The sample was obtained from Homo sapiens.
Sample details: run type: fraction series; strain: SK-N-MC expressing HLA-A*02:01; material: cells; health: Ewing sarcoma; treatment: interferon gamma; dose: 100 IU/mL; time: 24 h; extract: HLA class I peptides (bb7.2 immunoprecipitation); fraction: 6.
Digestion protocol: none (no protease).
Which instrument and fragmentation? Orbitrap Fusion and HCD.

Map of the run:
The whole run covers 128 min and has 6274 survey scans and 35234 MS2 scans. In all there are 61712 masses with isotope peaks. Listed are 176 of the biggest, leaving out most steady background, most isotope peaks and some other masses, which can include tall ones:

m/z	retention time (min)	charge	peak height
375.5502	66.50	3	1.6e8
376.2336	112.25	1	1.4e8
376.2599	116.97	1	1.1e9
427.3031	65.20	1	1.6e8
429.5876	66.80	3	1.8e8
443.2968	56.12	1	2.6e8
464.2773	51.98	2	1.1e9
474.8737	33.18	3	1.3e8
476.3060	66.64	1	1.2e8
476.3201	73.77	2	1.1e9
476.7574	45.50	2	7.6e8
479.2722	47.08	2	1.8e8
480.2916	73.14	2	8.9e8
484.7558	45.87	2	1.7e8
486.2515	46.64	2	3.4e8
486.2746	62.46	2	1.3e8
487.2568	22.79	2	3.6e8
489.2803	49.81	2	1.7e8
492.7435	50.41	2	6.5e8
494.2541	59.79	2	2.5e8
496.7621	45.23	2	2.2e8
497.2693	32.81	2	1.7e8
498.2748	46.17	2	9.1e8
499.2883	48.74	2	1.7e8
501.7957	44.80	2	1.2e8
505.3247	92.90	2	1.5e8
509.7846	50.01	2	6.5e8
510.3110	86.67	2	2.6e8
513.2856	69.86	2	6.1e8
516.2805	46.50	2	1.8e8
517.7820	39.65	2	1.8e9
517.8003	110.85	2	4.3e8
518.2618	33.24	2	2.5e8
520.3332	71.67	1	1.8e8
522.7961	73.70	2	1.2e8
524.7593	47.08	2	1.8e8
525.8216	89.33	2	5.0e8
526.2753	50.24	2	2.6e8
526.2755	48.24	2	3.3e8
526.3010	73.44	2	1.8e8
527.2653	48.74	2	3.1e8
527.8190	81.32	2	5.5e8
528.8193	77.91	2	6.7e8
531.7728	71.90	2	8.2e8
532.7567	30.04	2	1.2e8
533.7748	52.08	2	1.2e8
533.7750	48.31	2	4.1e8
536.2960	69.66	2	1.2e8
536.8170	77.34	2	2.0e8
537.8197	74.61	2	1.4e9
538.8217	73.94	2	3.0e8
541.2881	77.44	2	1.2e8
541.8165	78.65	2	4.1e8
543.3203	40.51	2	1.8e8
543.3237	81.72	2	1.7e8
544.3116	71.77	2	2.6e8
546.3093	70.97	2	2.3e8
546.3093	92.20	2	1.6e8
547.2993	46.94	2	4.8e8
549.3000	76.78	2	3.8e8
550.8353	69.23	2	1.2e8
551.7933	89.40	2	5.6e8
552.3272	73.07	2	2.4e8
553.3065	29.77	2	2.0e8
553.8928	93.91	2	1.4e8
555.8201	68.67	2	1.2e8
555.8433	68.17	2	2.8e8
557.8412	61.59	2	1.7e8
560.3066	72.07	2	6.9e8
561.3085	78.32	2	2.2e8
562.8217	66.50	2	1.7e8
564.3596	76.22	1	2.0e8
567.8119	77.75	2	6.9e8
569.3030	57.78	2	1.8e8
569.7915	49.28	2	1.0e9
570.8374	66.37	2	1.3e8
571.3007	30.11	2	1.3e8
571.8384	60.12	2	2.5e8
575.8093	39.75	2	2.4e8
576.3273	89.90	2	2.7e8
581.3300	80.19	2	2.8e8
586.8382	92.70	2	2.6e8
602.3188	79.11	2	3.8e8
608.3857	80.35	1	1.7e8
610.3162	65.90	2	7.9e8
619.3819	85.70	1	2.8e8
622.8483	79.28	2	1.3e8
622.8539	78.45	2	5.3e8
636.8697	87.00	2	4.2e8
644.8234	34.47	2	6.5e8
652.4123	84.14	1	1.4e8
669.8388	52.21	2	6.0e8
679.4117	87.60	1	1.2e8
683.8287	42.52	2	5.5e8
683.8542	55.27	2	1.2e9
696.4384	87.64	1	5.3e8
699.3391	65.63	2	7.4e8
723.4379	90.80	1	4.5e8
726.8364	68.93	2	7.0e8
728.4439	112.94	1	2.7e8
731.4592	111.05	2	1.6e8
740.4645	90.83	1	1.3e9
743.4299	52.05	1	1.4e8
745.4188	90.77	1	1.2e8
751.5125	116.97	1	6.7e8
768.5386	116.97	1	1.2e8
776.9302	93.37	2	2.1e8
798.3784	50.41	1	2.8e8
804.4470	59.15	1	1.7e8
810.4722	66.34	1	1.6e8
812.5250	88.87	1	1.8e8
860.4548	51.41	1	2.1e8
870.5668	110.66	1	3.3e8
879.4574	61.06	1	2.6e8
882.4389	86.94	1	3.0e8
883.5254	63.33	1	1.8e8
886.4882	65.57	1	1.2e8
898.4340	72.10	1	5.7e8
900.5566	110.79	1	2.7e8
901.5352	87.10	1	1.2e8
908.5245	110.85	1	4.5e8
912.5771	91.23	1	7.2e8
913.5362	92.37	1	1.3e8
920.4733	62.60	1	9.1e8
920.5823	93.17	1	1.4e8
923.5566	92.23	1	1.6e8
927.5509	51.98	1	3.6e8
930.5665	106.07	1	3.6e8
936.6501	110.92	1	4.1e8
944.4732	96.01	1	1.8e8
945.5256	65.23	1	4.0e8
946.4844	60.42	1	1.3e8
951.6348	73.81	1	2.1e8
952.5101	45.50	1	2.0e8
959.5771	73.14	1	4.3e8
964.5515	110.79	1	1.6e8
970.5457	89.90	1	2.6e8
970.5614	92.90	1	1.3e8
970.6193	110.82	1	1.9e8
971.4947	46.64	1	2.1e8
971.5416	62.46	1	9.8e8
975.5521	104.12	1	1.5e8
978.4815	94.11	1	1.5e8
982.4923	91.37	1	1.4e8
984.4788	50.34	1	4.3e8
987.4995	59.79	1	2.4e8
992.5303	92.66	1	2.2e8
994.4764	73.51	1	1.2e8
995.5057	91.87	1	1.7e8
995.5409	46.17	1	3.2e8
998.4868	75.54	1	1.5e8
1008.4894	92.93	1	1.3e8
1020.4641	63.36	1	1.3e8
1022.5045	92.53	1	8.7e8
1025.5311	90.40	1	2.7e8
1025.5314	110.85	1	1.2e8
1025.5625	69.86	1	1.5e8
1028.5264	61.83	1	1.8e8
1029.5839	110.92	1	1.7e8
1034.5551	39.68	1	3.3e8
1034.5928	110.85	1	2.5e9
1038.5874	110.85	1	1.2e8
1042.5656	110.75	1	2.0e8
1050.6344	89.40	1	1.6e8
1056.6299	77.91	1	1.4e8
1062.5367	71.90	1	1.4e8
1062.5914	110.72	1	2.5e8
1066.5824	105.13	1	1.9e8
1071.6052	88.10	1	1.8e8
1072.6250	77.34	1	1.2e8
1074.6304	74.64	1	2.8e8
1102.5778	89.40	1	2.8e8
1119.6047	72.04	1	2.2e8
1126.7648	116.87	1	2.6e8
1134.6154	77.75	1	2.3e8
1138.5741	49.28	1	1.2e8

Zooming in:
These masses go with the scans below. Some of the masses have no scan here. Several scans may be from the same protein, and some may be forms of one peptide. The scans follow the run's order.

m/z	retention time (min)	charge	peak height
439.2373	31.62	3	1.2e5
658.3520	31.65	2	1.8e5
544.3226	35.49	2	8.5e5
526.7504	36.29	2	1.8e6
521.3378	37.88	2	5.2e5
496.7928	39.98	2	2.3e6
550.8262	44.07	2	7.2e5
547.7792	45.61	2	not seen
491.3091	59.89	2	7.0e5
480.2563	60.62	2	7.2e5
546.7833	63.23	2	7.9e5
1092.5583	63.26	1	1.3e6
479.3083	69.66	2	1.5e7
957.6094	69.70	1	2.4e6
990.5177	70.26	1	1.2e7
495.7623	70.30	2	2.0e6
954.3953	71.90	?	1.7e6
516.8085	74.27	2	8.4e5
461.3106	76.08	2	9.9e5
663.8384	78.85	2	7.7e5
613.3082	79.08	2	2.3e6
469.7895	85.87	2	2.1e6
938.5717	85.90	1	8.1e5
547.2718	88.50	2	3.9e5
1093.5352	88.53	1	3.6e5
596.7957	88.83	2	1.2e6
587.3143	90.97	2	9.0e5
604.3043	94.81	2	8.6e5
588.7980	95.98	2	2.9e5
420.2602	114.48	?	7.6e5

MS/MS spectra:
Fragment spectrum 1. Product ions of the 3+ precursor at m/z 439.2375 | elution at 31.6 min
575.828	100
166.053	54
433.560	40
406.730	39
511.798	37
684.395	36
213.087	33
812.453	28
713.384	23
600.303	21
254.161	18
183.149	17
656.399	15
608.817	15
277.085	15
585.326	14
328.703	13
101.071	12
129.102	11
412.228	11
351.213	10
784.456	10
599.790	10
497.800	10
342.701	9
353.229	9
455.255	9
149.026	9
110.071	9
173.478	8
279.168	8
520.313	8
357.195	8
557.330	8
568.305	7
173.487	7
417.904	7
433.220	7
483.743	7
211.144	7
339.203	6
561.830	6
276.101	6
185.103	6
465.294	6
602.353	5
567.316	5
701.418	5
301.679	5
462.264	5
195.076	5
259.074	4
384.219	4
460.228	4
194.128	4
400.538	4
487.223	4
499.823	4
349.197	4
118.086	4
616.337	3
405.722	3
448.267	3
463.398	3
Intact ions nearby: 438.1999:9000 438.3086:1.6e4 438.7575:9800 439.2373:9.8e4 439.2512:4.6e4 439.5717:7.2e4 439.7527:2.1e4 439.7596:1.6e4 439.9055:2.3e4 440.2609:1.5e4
Potential peptides:
#1 VPRPPHQPLQM(ox)	0.99
Annotation: 101.071 -> imm Q; 110.071 -> imm H; 166.053 -> y1; 183.149 -> int PL-CO; 211.144 -> int PL; 254.161 -> int PR; 276.101 -> y2-H2O; 277.085 -> y2-NH3; 339.203 -> int QPL; 342.701 -> b6++; 351.213 -> int PRP; 353.229 -> b3; 406.730 -> b7++; 417.904 -> p-CH4SO+++; 433.560 -> p-NH3+++; 448.267 -> int PRPP; 455.255 -> b8++; 460.228 -> int PPHQ; 487.223 -> y4-NH3; 511.798 -> b9++; 567.316 -> b10-NH3++; 568.305 -> y5-CH4SO; 575.828 -> b10++; 585.326 -> int PRPPH; 600.303 -> y10-NH3++; 608.817 -> y10++; 656.399 -> a6; 684.395 -> b6; 713.384 -> int PRPPHQ; 784.456 -> a7; 812.453 -> b7

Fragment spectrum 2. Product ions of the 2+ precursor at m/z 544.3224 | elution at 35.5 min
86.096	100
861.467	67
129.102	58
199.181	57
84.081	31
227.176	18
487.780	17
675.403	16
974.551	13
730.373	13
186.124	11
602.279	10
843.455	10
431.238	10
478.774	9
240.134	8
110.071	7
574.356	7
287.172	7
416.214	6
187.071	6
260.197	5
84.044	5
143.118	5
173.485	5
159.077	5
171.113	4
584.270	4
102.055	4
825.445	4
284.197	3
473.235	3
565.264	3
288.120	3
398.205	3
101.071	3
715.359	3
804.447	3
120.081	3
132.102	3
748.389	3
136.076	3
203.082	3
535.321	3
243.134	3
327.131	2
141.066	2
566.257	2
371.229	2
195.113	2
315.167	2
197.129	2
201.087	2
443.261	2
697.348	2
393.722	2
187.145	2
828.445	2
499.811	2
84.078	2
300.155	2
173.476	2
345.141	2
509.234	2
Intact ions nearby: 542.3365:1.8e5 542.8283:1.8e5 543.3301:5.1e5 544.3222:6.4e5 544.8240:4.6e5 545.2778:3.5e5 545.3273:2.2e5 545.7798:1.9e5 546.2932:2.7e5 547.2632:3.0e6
Potential peptides:
#1 LLGETGKEKL	0.99
Annotation: 84.044 -> imm E-H2O; 84.081 -> imm K-NH3; 86.096 -> imm L/I; 102.055 -> imm E; 132.102 -> y1; 141.066 -> int TG-H2O; 143.118 -> int LG-CO; 159.077 -> int TG; 171.113 -> int LG; 186.124 -> int GK; 187.071 -> int GE; 199.181 -> a2; 227.176 -> b2; 260.197 -> y2; 284.197 -> b3; 287.172 -> int TGK; 288.120 -> int GET; 300.155 -> int LGE; 315.167 -> int GKE; 345.141 -> int GETG; 371.229 -> y3-H2O; 393.722 -> y7-H2O++; 416.214 -> int ETGK; 431.238 -> y8++; 443.261 -> int GKEK; 478.774 -> b9++; 487.780 -> y9++; 535.321 -> p-H2O++; 574.356 -> y5; 675.403 -> y6; 804.447 -> y7; 828.445 -> b8; 843.455 -> y8-H2O; 861.467 -> y8; 974.551 -> y9

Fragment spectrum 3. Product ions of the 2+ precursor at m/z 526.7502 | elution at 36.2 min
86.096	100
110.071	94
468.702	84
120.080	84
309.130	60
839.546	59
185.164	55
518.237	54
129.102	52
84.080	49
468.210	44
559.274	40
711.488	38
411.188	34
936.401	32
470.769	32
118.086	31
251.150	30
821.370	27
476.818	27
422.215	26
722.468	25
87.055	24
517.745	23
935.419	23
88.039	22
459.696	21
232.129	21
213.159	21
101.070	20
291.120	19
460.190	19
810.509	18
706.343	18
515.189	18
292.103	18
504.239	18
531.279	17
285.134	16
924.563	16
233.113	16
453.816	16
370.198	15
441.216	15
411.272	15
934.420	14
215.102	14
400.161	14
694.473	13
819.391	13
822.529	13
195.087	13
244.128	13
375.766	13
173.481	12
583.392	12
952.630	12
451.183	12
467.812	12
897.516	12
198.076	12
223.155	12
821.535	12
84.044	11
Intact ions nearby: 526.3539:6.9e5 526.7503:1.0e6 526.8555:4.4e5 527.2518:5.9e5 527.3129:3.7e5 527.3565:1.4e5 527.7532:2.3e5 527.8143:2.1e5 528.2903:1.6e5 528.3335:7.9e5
Potential peptides:
#1 NGHIHFDNV	0.99
Annotation: 86.096 -> imm L/I; 87.055 -> a1; 88.039 -> imm D; 110.071 -> imm H; 118.086 -> y1; 120.080 -> imm F; 195.087 -> int GH; 215.102 -> y2-NH3; 223.155 -> int HI-CO; 232.129 -> y2; 251.150 -> int HI; 285.134 -> int HF; 291.120 -> b3-H2O; 292.103 -> b3-NH3; 309.130 -> b3; 400.161 -> int HFD; 411.188 -> b7++; 422.215 -> b4; 441.216 -> y7++; 459.696 -> b8-NH3++; 468.210 -> b8++; 517.745 -> p-H2O++; 518.237 -> p-NH3++; 531.279 -> a5; 559.274 -> b5; 706.343 -> b6; 821.370 -> b7; 935.419 -> b8
Likely co-fragmented peptide: VLQKRPVIV, charge 2, m/z 526.35; its peaks: 213.159 -> b2; 583.392 -> y5; 711.488 -> y6; 722.468 -> b6; 821.535 -> b7; 839.546 -> y7; 952.630 -> y8

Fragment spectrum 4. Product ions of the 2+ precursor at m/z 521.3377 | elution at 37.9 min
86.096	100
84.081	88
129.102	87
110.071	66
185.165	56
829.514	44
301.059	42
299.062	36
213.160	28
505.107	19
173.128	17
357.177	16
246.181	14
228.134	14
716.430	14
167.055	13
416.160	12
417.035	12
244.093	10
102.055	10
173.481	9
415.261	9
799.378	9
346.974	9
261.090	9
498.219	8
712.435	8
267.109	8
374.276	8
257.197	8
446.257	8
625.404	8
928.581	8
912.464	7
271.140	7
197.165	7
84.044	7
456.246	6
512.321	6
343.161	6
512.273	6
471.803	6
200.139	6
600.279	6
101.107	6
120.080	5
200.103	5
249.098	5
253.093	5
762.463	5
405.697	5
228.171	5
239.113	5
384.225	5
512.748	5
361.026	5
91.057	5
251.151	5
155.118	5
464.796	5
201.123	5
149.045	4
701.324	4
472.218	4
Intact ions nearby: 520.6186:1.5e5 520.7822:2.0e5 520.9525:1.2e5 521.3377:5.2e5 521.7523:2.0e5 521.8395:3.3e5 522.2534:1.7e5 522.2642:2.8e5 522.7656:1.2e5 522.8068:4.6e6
Potential peptides:
#1 IVLNEVKKV	0.99
Annotation: 84.044 -> imm E-H2O; 84.081 -> imm K-NH3; 86.096 -> imm L/I; 101.107 -> imm K; 102.055 -> imm E; 185.165 -> a2; 213.160 -> b2; 228.171 -> y2-H2O; 246.181 -> y2; 343.161 -> int NEV; 357.177 -> int LNE; 374.276 -> y3; 415.261 -> y7++; 456.246 -> int VLNE; 464.796 -> y8++; 716.430 -> y6; 829.514 -> y7; 928.581 -> y8
Likely co-fragmented peptide: KLAQALHEM, charge 2, m/z 520.78; its peaks: 416.160 -> y3; 512.321 -> b5; 600.279 -> y5; 625.404 -> b6; 762.463 -> b7; 799.378 -> y7; 912.464 -> y8

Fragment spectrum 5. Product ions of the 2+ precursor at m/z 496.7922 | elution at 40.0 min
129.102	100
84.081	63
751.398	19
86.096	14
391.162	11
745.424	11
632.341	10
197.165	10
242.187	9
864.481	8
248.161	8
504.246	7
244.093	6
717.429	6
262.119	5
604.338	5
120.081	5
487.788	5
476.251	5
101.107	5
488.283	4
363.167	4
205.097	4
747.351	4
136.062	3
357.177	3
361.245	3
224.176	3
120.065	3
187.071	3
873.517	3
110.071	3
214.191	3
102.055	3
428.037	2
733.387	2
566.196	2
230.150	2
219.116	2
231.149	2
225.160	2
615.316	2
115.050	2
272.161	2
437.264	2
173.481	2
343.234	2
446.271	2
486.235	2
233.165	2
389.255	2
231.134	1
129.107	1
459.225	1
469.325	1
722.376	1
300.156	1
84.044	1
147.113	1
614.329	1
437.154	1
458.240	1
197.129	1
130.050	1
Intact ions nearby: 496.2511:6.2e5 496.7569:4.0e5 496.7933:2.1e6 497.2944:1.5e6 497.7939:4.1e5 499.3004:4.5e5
Potential peptides:
#1 KIFGGEIKT	0.99
Annotation: 84.044 -> imm E-H2O; 84.081 -> imm K-NH3; 86.096 -> imm L/I; 101.107 -> a1; 102.055 -> y1-H2O; 120.065 -> y1; 120.081 -> imm F; 214.191 -> a2; 224.176 -> b2-H2O; 225.160 -> b2-NH3; 230.150 -> y2-H2O; 231.134 -> y2-NH3; 242.187 -> b2; 244.093 -> int GGE; 248.161 -> y2; 262.119 -> int FGG; 300.156 -> int GEI; 343.234 -> y3-H2O; 357.177 -> int GGEI; 361.245 -> y3; 389.255 -> b3; 391.162 -> int FGGE; 437.264 -> b8++; 487.788 -> p-H2O++; 488.283 -> p-NH3++; 614.329 -> b6-H2O; 615.316 -> b6-NH3; 632.341 -> b6; 717.429 -> a7; 733.387 -> y7-H2O; 745.424 -> b7; 751.398 -> y7; 864.481 -> y8; 873.517 -> b8

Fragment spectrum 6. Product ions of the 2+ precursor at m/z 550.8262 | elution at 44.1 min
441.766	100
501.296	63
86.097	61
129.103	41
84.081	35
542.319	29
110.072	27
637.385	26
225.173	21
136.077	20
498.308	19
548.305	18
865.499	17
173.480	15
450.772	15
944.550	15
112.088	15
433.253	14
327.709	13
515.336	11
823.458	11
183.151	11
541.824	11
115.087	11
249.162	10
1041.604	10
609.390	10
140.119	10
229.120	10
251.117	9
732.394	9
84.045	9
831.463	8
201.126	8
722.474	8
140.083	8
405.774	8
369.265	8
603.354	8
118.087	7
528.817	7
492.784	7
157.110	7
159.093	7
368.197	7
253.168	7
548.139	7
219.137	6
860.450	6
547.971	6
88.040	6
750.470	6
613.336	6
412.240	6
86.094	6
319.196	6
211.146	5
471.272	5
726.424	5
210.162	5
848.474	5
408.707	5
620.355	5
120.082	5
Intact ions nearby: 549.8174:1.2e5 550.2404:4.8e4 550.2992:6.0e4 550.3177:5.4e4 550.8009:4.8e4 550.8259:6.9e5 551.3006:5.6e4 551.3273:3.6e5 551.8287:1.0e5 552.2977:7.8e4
Potential peptides:
#1 RLVERIDTV	0.99
Annotation: 84.045 -> imm E-H2O; 86.097 -> imm L/I; 88.040 -> imm D; 112.088 -> imm R-NH3; 118.087 -> y1; 201.126 -> y2-H2O; 219.137 -> y2; 229.120 -> int VE; 253.168 -> b2-NH3; 319.196 -> b5-NH3++; 327.709 -> b5++; 369.265 -> b3; 433.253 -> b7-NH3++; 441.766 -> b7++; 498.308 -> b4; 541.824 -> p-H2O++; 542.319 -> p-NH3++; 603.354 -> y5; 637.385 -> b5-NH3; 732.394 -> y6; 750.470 -> b6-NH3; 831.463 -> y7; 865.499 -> b7-NH3; 944.550 -> y8

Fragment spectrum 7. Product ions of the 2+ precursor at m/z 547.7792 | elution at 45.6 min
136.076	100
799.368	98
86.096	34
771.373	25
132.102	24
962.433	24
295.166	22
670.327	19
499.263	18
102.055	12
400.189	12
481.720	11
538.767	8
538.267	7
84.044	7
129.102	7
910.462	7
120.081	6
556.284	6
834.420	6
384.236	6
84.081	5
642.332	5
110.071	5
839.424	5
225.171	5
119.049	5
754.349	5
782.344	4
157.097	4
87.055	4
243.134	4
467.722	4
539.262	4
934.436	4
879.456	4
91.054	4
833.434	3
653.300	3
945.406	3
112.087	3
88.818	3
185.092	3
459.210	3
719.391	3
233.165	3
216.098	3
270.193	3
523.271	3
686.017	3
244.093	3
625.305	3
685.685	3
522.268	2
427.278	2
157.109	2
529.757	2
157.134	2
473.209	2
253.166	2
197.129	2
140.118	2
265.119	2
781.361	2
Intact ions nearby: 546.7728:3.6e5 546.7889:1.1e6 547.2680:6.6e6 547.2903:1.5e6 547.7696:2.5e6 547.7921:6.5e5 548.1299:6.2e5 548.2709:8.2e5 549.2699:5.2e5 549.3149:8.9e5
Potential peptides: no confident match
A peptide near this m/z would explain some peaks: RLNDGNEYL, charge 2, m/z 547.27; its peaks: 132.102 -> y1; 270.193 -> b2; 295.166 -> y2; 384.236 -> b3; 499.263 -> b4; 556.284 -> b5; 670.327 -> b6; 799.368 -> b7; 962.433 -> b8

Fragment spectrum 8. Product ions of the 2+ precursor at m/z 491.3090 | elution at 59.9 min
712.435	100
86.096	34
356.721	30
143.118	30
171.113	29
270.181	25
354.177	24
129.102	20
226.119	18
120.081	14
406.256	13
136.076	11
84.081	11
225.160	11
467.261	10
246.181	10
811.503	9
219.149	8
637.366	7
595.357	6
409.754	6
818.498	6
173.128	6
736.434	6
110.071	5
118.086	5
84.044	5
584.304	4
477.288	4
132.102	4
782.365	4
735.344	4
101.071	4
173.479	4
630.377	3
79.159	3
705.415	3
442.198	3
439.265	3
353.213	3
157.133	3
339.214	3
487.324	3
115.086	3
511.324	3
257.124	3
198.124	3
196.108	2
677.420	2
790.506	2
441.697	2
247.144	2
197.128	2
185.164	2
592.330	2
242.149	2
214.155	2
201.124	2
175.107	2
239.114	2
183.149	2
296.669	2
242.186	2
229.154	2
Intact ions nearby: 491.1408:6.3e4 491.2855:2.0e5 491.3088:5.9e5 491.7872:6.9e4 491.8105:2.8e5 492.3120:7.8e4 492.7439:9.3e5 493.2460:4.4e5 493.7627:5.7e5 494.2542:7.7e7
Potential peptides:
#1 GLVPQQIKV	0.98
Annotation: 84.044 -> imm Q-NH3; 84.081 -> imm K-NH3; 86.096 -> imm L/I; 101.071 -> imm Q; 118.086 -> y1; 143.118 -> a2; 171.113 -> b2; 197.128 -> int VP; 198.124 -> int PQ-CO; 214.155 -> int QI-CO; 226.119 -> int PQ; 229.154 -> y2-NH3; 242.149 -> int QI; 242.186 -> a3; 246.181 -> y2; 257.124 -> int QQ; 270.181 -> b3; 354.177 -> int PQQ; 356.721 -> y6++; 406.256 -> y7++; 467.261 -> int PQQI; 487.324 -> y4; 595.357 -> int PQQIK; 712.435 -> y6; 736.434 -> b7; 811.503 -> y7

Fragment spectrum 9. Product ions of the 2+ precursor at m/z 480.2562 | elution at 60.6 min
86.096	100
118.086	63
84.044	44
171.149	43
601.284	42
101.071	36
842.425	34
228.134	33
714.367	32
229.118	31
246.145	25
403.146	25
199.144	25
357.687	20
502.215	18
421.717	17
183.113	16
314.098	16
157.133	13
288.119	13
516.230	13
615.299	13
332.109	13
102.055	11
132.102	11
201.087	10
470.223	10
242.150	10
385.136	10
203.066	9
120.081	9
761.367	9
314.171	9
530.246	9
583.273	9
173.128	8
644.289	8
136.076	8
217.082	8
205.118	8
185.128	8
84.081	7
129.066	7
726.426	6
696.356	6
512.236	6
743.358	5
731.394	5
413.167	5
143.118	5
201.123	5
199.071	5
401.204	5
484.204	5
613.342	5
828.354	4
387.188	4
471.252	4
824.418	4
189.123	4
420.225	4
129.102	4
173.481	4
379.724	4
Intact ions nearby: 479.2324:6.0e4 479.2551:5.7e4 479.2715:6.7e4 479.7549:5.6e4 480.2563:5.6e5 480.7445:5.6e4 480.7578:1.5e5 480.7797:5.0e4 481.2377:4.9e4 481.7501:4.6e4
Potential peptides:
#1 VVDSEALQV	0.99
Annotation: 84.044 -> imm E-H2O; 86.096 -> imm L/I; 101.071 -> imm Q; 102.055 -> imm E; 118.086 -> y1; 157.133 -> int AL-CO; 171.149 -> a2; 185.128 -> int AL; 199.071 -> int SE-H2O; 199.144 -> b2; 201.087 -> int EA; 203.066 -> int DS; 217.082 -> int SE; 228.134 -> y2-H2O; 229.118 -> y2-NH3; 242.150 -> int LQ; 246.145 -> y2; 288.119 -> int SEA; 314.098 -> int DSE-H2O; 314.171 -> b3; 332.109 -> int DSE; 401.204 -> b4; 403.146 -> int DSEA; 471.252 -> p-H2O++; 512.236 -> b5-H2O; 530.246 -> b5; 583.273 -> b6-H2O; 601.284 -> b6; 696.356 -> b7-H2O; 714.367 -> b7; 743.358 -> y7-H2O; 761.367 -> y7; 824.418 -> b8-H2O; 842.425 -> b8

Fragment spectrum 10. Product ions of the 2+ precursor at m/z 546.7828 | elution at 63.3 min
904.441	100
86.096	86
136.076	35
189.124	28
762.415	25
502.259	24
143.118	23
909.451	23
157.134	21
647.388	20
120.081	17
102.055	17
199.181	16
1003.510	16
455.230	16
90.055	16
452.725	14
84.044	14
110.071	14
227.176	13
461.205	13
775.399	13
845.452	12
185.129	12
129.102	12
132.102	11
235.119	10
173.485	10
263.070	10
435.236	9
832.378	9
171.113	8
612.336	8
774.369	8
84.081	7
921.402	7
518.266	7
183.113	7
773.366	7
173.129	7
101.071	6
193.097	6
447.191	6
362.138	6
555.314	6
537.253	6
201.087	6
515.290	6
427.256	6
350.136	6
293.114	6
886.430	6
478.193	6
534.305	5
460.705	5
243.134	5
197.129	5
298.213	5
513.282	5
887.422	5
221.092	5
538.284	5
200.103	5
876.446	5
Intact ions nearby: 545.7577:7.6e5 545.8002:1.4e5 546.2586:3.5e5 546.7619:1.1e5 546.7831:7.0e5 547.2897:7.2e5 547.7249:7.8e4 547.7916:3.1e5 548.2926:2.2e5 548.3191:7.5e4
Potential peptides:
#1 LLAEQGYEVA	0.99
Annotation: 84.044 -> imm E-H2O; 86.096 -> imm L/I; 90.055 -> y1; 101.071 -> imm Q; 102.055 -> imm E; 136.076 -> imm Y; 171.113 -> y2-H2O; 189.124 -> y2; 193.097 -> int GY-CO; 199.181 -> a2; 201.087 -> int AE; 221.092 -> int GY; 227.176 -> b2; 293.114 -> int YE; 298.213 -> b3; 350.136 -> int GYE; 427.256 -> b4; 478.193 -> int EQGY; 538.284 -> b5-NH3; 555.314 -> b5; 612.336 -> b6; 775.399 -> b7; 876.446 -> a8; 886.430 -> b8-H2O; 887.422 -> b8-NH3; 904.441 -> b8; 1003.510 -> b9
Likely co-fragmented peptide: ALM(ox)DVPYRL, charge 2, m/z 547.29; its peaks: 132.102 -> y1; 185.129 -> b2; 447.191 -> b4; 647.388 -> y5; 762.415 -> y6; 909.451 -> y7

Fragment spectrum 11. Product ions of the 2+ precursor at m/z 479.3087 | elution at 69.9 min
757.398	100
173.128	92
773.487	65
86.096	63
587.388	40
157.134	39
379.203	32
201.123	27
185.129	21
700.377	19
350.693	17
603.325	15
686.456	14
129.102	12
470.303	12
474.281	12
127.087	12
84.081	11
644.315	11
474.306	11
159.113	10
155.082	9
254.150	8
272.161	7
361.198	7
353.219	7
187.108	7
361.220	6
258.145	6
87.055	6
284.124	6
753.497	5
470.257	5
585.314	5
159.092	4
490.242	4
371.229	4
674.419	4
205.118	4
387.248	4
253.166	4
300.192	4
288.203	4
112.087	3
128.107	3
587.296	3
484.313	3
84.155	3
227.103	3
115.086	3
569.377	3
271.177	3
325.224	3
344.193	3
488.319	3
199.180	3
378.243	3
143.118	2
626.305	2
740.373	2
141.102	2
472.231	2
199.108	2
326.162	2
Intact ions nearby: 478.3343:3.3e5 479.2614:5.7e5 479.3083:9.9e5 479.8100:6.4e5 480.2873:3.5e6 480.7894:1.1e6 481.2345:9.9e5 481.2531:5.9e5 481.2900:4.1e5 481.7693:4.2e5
Potential peptides:
#1 ALSVILRSV	0.99
Annotation: 86.096 -> imm L/I; 112.087 -> imm R-NH3; 157.134 -> a2; 173.128 -> int LS-CO; 185.129 -> b2; 187.108 -> y2-H2O; 201.123 -> int LS; 205.118 -> y2; 254.150 -> b3-H2O; 272.161 -> b3; 300.192 -> int LSV; 344.193 -> y3-NH3; 353.219 -> b4-H2O; 361.220 -> y3; 371.229 -> b4; 378.243 -> y7-H2O++; 387.248 -> y7++; 470.303 -> p-H2O++; 474.306 -> y4; 484.313 -> b5; 569.377 -> y5-H2O; 587.388 -> y5; 686.456 -> y6; 753.497 -> b7; 773.487 -> y7

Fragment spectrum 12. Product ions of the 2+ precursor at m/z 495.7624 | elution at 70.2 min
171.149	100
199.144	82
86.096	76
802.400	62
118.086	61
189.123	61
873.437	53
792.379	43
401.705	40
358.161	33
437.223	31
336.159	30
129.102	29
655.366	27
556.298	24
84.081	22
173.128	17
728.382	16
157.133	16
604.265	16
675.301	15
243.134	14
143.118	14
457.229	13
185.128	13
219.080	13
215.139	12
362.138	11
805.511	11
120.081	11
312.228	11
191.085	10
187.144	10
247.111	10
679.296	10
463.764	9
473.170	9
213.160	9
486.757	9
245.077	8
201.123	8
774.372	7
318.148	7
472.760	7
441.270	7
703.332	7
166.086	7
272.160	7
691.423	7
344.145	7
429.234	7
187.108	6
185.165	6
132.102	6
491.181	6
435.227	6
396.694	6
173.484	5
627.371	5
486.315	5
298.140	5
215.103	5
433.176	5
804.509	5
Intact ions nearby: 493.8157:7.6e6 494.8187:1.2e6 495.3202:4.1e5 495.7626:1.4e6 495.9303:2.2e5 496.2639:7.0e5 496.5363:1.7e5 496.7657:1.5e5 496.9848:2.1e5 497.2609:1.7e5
Potential peptides:
#1 VVLEDVM(ox)AV	0.99
Annotation: 86.096 -> imm L/I; 118.086 -> y1; 171.149 -> a2; 185.165 -> int VL-CO; 187.108 -> int DV-CO; 189.123 -> y2; 191.085 -> int M(ox)A-CO; 199.144 -> b2; 213.160 -> int VL; 215.103 -> int DV; 215.139 -> int LE-CO; 219.080 -> int M(ox)A; 243.134 -> int LE; 245.077 -> int ED; 247.111 -> int VM(ox); 272.160 -> y3-CH4SO; 312.228 -> b3; 318.148 -> y3-H2O; 336.159 -> y3; 344.145 -> int EDV; 358.161 -> int LED; 362.138 -> int DVM(ox); 433.176 -> int DVM(ox)A; 435.227 -> y4; 441.270 -> b4; 457.229 -> int VLED; 463.764 -> p-CH4SO++; 486.757 -> p-H2O++; 491.181 -> int EDVM(ox); 556.298 -> b5; 627.371 -> a6; 655.366 -> b6; 679.296 -> y6; 728.382 -> y7-CH4SO; 774.372 -> y7-H2O; 792.379 -> y7; 802.400 -> b7; 873.437 -> b8

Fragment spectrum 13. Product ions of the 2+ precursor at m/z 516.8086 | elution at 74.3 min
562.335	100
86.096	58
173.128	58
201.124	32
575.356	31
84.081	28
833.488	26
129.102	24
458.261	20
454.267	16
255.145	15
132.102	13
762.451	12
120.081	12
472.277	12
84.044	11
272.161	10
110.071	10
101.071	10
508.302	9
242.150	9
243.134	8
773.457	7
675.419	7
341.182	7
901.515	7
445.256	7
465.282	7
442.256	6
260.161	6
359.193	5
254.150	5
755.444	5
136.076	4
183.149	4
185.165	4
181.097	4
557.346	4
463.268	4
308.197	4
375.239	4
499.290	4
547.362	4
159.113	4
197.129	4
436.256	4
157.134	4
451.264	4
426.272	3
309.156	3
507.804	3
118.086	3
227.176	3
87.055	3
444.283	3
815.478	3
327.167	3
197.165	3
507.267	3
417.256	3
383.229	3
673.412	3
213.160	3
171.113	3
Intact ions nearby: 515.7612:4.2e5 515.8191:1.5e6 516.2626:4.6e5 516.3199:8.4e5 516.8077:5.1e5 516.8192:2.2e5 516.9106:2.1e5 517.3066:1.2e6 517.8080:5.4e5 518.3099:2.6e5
Potential peptides:
#1 KVFSLPTQL	0.99
Annotation: 84.044 -> imm Q-NH3; 84.081 -> imm K-NH3; 86.096 -> imm L/I; 101.071 -> imm Q; 120.081 -> imm F; 132.102 -> y1; 242.150 -> y2-H2O; 243.134 -> y2-NH3; 260.161 -> y2; 309.156 -> int PTQ-H2O; 327.167 -> int PTQ; 375.239 -> b3; 442.256 -> b8-H2O++; 451.264 -> b8++; 458.261 -> y4; 507.804 -> p-H2O++; 547.362 -> a5; 557.346 -> b5-H2O; 575.356 -> b5; 755.444 -> b7-H2O; 773.457 -> b7; 901.515 -> b8

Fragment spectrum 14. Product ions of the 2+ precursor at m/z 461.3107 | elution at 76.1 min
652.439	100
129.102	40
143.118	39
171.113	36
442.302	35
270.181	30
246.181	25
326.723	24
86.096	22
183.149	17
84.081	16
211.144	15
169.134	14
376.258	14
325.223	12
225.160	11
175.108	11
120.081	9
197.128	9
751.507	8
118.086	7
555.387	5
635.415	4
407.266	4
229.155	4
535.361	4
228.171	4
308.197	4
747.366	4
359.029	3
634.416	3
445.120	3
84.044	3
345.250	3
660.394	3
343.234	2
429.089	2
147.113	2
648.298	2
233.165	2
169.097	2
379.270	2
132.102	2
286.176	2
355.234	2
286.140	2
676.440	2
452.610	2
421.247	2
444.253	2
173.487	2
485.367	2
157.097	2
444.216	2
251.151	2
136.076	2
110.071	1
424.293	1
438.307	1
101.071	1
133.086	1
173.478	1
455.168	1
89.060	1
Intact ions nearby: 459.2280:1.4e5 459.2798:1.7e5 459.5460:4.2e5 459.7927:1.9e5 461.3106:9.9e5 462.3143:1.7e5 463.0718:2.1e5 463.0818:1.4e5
Potential peptides:
#1 GLVPLPVKV	0.99
Annotation: 84.081 -> imm K-NH3; 86.096 -> imm L/I; 118.086 -> y1; 143.118 -> a2; 169.134 -> int VP-CO; 171.113 -> b2; 183.149 -> int PL-CO; 197.128 -> int VP; 211.144 -> int PL; 228.171 -> y2-H2O; 229.155 -> y2-NH3; 246.181 -> y2; 270.181 -> b3; 308.197 -> int PLP; 325.223 -> int PVK; 326.723 -> y6++; 345.250 -> y3; 376.258 -> y7++; 407.266 -> int VPLP; 424.293 -> y4-H2O; 438.307 -> int LPVK; 442.302 -> y4; 535.361 -> int PLPVK; 555.387 -> y5; 635.415 -> y6-NH3; 652.439 -> y6; 676.440 -> b7; 751.507 -> y7

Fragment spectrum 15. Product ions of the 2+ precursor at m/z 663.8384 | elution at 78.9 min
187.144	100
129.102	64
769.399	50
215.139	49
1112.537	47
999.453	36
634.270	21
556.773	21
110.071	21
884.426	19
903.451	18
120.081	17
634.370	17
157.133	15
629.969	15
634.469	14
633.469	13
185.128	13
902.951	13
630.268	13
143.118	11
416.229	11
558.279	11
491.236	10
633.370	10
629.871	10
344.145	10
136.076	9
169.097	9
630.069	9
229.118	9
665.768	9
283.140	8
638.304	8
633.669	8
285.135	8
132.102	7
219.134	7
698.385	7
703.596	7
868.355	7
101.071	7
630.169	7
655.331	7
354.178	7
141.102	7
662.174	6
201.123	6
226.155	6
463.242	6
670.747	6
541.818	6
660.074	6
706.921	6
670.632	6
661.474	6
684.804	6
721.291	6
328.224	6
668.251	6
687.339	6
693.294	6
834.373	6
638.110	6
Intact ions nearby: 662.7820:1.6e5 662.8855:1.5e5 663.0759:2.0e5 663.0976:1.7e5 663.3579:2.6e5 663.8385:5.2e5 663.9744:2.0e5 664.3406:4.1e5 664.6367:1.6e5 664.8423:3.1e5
Potential peptides:
#1 TLLDDPANAHFI	0.99
Annotation: 110.071 -> imm H; 120.081 -> imm F; 132.102 -> y1; 141.102 -> int PA-CO; 169.097 -> int PA; 187.144 -> a2; 201.123 -> int LD-CO; 215.139 -> b2; 229.118 -> int LD; 283.140 -> int PAN; 285.135 -> int HF; 328.224 -> b3; 344.145 -> int LDD; 354.178 -> int PANA; 416.229 -> y3; 491.236 -> int PANAH; 556.773 -> y10++; 558.279 -> b5; 638.304 -> int PANAHF; 655.331 -> b6; 769.399 -> y7; 884.426 -> y8; 999.453 -> y9; 1112.537 -> y10

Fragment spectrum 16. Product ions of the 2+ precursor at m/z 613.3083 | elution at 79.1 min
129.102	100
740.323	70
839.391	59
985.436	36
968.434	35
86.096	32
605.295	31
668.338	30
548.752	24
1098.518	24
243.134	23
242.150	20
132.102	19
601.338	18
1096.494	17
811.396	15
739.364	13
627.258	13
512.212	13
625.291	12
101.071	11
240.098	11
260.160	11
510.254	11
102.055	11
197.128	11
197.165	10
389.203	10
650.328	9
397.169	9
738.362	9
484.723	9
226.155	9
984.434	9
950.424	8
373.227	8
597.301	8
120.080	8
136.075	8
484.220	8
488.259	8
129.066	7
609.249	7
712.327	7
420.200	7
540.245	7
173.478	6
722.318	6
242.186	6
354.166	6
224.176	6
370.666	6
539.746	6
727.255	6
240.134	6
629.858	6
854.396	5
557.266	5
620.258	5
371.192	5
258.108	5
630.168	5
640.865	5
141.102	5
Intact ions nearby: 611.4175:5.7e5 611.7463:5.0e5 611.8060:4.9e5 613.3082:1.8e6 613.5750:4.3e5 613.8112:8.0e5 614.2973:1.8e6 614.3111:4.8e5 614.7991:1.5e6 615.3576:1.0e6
Potential peptides: unknown

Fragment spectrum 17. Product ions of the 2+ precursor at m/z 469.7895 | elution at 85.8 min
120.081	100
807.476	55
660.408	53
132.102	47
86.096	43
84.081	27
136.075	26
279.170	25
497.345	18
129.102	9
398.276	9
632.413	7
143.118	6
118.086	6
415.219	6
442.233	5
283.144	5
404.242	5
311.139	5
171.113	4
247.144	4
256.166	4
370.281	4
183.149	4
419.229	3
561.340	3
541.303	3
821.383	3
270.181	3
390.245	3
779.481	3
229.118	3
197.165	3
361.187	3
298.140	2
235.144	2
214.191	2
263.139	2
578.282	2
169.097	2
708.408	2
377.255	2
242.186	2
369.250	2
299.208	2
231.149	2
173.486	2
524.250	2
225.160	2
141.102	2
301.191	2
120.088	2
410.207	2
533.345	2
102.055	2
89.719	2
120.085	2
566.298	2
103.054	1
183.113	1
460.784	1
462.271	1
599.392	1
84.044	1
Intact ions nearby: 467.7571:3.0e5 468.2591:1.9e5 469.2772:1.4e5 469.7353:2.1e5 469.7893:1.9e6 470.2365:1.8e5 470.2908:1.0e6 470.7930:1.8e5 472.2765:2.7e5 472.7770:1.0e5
Potential peptides:
#1 KLGVVYFL	0.99
Annotation: 84.081 -> imm K-NH3; 86.096 -> imm L/I; 120.081 -> imm F; 132.102 -> y1; 136.075 -> imm Y; 143.118 -> int LG-CO; 171.113 -> int LG; 214.191 -> a2; 225.160 -> b2-NH3; 235.144 -> int VY-CO; 242.186 -> b2; 256.166 -> int GVV; 263.139 -> int VY; 270.181 -> int LGV; 279.170 -> y2; 283.144 -> int YF-CO; 299.208 -> b3; 311.139 -> int YF; 369.250 -> int LGVV; 370.281 -> a4; 398.276 -> b4; 404.242 -> b7++; 410.207 -> int VYF; 419.229 -> int GVVY; 442.233 -> y3; 460.784 -> p-H2O++; 497.345 -> b5; 541.303 -> y4; 632.413 -> a6; 660.408 -> b6; 779.481 -> a7; 807.476 -> b7

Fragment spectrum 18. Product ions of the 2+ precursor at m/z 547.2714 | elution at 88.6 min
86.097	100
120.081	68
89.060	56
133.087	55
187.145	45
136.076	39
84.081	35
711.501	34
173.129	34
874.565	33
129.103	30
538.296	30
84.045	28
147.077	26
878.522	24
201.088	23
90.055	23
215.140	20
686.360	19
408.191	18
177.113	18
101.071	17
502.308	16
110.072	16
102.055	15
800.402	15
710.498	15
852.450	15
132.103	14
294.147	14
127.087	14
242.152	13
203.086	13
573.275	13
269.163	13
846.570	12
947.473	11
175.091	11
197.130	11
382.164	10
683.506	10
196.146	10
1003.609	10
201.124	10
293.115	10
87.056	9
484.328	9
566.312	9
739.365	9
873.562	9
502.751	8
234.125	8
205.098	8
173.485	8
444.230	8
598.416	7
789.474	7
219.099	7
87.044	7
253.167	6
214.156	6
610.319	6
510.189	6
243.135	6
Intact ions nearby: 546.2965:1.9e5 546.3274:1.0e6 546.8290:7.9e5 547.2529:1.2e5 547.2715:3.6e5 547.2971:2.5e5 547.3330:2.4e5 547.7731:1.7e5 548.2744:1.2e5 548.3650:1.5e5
Potential peptides:
#1 AMLQELNFGA	0.99
Annotation: 84.045 -> imm E-H2O; 86.097 -> imm L/I; 87.056 -> imm N; 90.055 -> y1; 101.071 -> imm Q; 102.055 -> imm E; 120.081 -> imm F; 147.077 -> y2; 175.091 -> a2; 203.086 -> b2; 294.147 -> y3; 408.191 -> y4; 444.230 -> b4; 573.275 -> b5; 686.360 -> b6; 800.402 -> b7; 947.473 -> b8
Likely co-fragmented peptide: TLLRLLYEA, charge 2, m/z 546.33; its peaks: 215.140 -> b2; 219.099 -> y2; 382.164 -> y3; 484.328 -> b4; 710.498 -> b6; 873.562 -> b7

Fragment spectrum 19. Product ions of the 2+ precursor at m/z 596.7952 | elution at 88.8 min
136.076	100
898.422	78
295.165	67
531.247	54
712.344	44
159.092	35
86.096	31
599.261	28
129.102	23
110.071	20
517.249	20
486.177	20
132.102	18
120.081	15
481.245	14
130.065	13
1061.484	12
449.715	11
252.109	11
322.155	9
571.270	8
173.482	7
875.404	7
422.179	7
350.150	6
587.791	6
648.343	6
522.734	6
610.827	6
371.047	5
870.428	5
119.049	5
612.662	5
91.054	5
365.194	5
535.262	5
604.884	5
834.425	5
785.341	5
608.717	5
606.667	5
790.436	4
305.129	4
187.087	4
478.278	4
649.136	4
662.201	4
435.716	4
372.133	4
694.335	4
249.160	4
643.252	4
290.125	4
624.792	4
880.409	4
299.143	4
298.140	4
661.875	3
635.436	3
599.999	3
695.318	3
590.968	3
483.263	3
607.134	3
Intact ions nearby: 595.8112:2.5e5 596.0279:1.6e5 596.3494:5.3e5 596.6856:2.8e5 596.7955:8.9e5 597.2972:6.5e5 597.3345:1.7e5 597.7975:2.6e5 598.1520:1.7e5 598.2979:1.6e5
Potential peptides:
#1 SM(ox)HNILWYL	0.99
Annotation: 86.096 -> imm L/I; 110.071 -> imm H; 132.102 -> y1; 136.076 -> imm Y; 159.092 -> imm W; 252.109 -> int HN; 295.165 -> y2; 322.155 -> int WY-CO; 350.150 -> int WY; 365.194 -> int HNI; 372.133 -> b3; 422.179 -> b4-CH4SO; 449.715 -> b7++; 478.278 -> int HNIL; 481.245 -> y3; 486.177 -> b4; 522.734 -> b8-NH3++; 531.247 -> b8++; 535.262 -> b5-CH4SO; 587.791 -> p-H2O++; 599.261 -> b5; 648.343 -> b6-CH4SO; 694.335 -> b6-H2O; 695.318 -> b6-NH3; 712.344 -> b6; 834.425 -> b7-CH4SO; 870.428 -> a7; 880.409 -> b7-H2O; 898.422 -> b7; 1061.484 -> b8

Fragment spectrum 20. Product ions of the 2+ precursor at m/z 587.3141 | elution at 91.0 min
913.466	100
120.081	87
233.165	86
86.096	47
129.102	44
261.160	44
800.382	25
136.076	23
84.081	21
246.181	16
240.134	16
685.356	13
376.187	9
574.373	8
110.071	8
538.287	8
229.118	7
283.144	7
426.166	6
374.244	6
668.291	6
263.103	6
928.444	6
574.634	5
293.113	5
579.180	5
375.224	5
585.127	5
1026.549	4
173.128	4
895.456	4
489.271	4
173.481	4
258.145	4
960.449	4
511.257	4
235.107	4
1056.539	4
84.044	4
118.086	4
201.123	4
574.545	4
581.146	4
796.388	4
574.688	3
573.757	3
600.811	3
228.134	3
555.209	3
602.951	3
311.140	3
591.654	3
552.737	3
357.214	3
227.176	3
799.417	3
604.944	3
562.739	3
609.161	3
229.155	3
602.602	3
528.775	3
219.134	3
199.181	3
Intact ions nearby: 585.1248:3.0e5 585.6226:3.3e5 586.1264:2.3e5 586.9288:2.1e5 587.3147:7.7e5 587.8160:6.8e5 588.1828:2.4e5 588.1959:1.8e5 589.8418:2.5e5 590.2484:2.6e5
Potential peptides:
#1 FILDFYEKV	0.99
Annotation: 84.044 -> imm E-H2O; 84.081 -> imm K-NH3; 86.096 -> imm L/I; 118.086 -> y1; 120.081 -> imm F; 136.076 -> imm Y; 199.181 -> int IL-CO; 201.123 -> int LD-CO; 227.176 -> int IL; 229.118 -> int LD; 229.155 -> y2-NH3; 233.165 -> a2; 235.107 -> int DF-CO; 240.134 -> int EK-H2O; 246.181 -> y2; 258.145 -> int EK; 261.160 -> b2; 263.103 -> int DF; 283.144 -> int FY-CO; 293.113 -> int YE; 311.140 -> int FY; 357.214 -> y3-H2O; 374.244 -> b3; 375.224 -> y3; 376.187 -> int LDF; 426.166 -> int DFY; 489.271 -> b4; 528.775 -> b8++; 538.287 -> y4; 555.209 -> int DFYE; 685.356 -> y5; 800.382 -> y6; 895.456 -> y7-H2O; 913.466 -> y7; 928.444 -> b7; 1026.549 -> y8; 1056.539 -> b8

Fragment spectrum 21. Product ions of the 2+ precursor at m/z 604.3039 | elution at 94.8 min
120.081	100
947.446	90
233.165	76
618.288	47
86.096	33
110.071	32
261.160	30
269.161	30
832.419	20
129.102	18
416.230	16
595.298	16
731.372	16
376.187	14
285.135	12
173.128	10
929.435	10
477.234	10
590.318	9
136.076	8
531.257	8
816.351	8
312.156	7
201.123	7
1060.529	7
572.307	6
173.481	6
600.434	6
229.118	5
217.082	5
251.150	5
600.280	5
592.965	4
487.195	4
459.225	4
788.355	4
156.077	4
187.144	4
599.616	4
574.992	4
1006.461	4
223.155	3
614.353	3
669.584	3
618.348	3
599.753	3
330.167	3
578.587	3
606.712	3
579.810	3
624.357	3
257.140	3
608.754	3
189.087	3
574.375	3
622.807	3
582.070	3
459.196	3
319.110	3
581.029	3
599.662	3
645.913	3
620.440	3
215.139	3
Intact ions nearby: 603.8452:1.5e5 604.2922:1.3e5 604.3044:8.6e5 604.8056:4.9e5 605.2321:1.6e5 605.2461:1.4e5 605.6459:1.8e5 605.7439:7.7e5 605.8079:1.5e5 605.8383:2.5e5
Potential peptides:
#1 FLDTISDFHL	0.99
Annotation: 86.096 -> imm L/I; 110.071 -> imm H; 120.081 -> imm F; 173.128 -> int IS-CO; 187.144 -> int TI-CO; 189.087 -> int DT-CO; 201.123 -> int IS; 215.139 -> int TI; 217.082 -> int DT; 229.118 -> int LD; 233.165 -> a2; 251.150 -> y2-H2O; 257.140 -> int FH-CO; 261.160 -> b2; 269.161 -> y2; 285.135 -> int FH; 312.156 -> int LDT-H2O; 330.167 -> int LDT; 376.187 -> b3; 416.230 -> y3; 459.225 -> b4-H2O; 477.234 -> b4; 487.195 -> int SDFH; 531.257 -> y4; 572.307 -> b5-H2O; 590.318 -> b5; 595.298 -> p-H2O++; 600.280 -> y5-H2O; 618.288 -> y5; 731.372 -> y6; 832.419 -> y7; 929.435 -> y8-H2O; 947.446 -> y8; 1060.529 -> y9

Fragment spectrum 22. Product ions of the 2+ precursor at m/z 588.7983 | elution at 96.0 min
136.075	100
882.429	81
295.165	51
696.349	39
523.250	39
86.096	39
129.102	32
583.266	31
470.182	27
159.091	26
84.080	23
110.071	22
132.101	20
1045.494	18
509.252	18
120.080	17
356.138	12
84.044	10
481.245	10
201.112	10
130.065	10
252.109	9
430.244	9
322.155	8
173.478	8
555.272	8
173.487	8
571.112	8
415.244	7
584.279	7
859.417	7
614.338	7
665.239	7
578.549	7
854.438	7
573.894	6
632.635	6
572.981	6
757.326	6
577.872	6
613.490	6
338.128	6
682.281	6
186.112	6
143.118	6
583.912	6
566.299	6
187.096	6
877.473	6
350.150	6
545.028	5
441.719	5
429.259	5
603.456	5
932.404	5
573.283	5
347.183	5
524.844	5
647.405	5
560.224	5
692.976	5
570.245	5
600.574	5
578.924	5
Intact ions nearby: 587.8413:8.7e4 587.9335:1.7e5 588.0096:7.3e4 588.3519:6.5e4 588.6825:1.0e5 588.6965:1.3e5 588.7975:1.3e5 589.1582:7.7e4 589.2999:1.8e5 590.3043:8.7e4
Compared with scan 19, the neutral mass is about 15.99 Da lighter. Shared peaks include that scan's y1, y2 and y3. Moved by the same mass: that scan's b3 to 356.138, b4 to 470.182, b5 to 583.266, b6 to 696.349, b7 to 882.429.
Potential peptides:
#1 SMHNILWYL	0.99
Annotation: 86.096 -> imm L/I; 110.071 -> imm H; 132.101 -> y1; 136.075 -> imm Y; 159.091 -> imm W; 252.109 -> int HN; 295.165 -> y2; 322.155 -> int WY-CO; 338.128 -> b3-H2O; 350.150 -> int WY; 356.138 -> b3; 441.719 -> b7++; 470.182 -> b4; 481.245 -> y3; 523.250 -> b8++; 555.272 -> a5; 583.266 -> b5; 696.349 -> b6; 854.438 -> a7; 882.429 -> b7; 1045.494 -> b8

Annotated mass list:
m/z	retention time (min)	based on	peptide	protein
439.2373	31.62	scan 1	VPRPPHQPLQM(ox)	ETV5
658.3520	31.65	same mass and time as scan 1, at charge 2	VPRPPHQPLQM(ox)	ETV5
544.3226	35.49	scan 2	LLGETGKEKL	RPS11
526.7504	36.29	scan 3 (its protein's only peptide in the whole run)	NGHIHFDNV	SLC39A8 (rests on one peptide)
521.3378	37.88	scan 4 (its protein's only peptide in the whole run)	IVLNEVKKV	POLB (rests on one peptide)
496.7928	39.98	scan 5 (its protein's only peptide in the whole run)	KIFGGEIKT	P4HB (rests on one peptide)
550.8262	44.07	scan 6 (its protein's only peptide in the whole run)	RLVERIDTV	TEKT2 (rests on one peptide)
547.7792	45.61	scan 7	unknown	-
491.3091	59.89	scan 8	GLVPQQIKV	HDLBP
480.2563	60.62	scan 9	VVDSEALQV	HDLBP
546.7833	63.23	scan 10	LLAEQGYEVA	SEL1L
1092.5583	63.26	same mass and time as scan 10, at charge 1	LLAEQGYEVA	SEL1L
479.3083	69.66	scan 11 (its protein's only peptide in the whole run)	ALSVILRSV	GALNT17 (or a close relative) (rests on one peptide)
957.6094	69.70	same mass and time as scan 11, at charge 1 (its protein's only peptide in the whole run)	ALSVILRSV	GALNT17 (or a close relative) (rests on one peptide)
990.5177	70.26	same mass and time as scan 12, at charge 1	VVLEDVM(ox)AV	PRR14
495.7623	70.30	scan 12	VVLEDVM(ox)AV	PRR14
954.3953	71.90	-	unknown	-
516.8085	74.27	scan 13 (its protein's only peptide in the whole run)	KVFSLPTQL	ZNF780A (rests on one peptide)
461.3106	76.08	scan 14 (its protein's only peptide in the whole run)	GLVPLPVKV	PHF12 (rests on one peptide)
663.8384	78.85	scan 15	TLLDDPANAHFI	ETV5
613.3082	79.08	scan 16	unknown	-
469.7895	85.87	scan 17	KLGVVYFL	SEL1L
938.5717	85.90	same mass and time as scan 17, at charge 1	KLGVVYFL	SEL1L
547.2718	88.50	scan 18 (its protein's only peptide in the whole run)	AMLQELNFGA	PRMT5 (rests on one peptide)
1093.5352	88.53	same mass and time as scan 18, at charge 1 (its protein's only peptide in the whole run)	AMLQELNFGA	PRMT5 (rests on one peptide)
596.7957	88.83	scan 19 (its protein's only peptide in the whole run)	SM(ox)HNILWYL	GDE1 (rests on one peptide)
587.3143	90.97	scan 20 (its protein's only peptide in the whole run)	FILDFYEKV	CENPI (rests on one peptide)
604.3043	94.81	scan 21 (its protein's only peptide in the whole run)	FLDTISDFHL	NPLOC4 (rests on one peptide)
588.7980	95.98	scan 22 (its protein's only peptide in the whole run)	SMHNILWYL	GDE1 (rests on one peptide)
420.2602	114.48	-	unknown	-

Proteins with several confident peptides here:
- Scans 1 and 15: 2 peptides of ETS translocation variant 5 (ETV5, P41161). These scans cover residues 193-203 and 376-387 of its 510 residues.
- Scans 8 and 9: 2 peptides of Vigilin (HDLBP, Q00341). These scans cover residues 18-26 and 1201-1209 of its 1268 residues.
- Scans 10 and 17: 2 peptides of Protein sel-1 homolog 1 (SEL1L, Q9UBV2). These scans cover residues 580-589 and 711-718 of its 794 residues.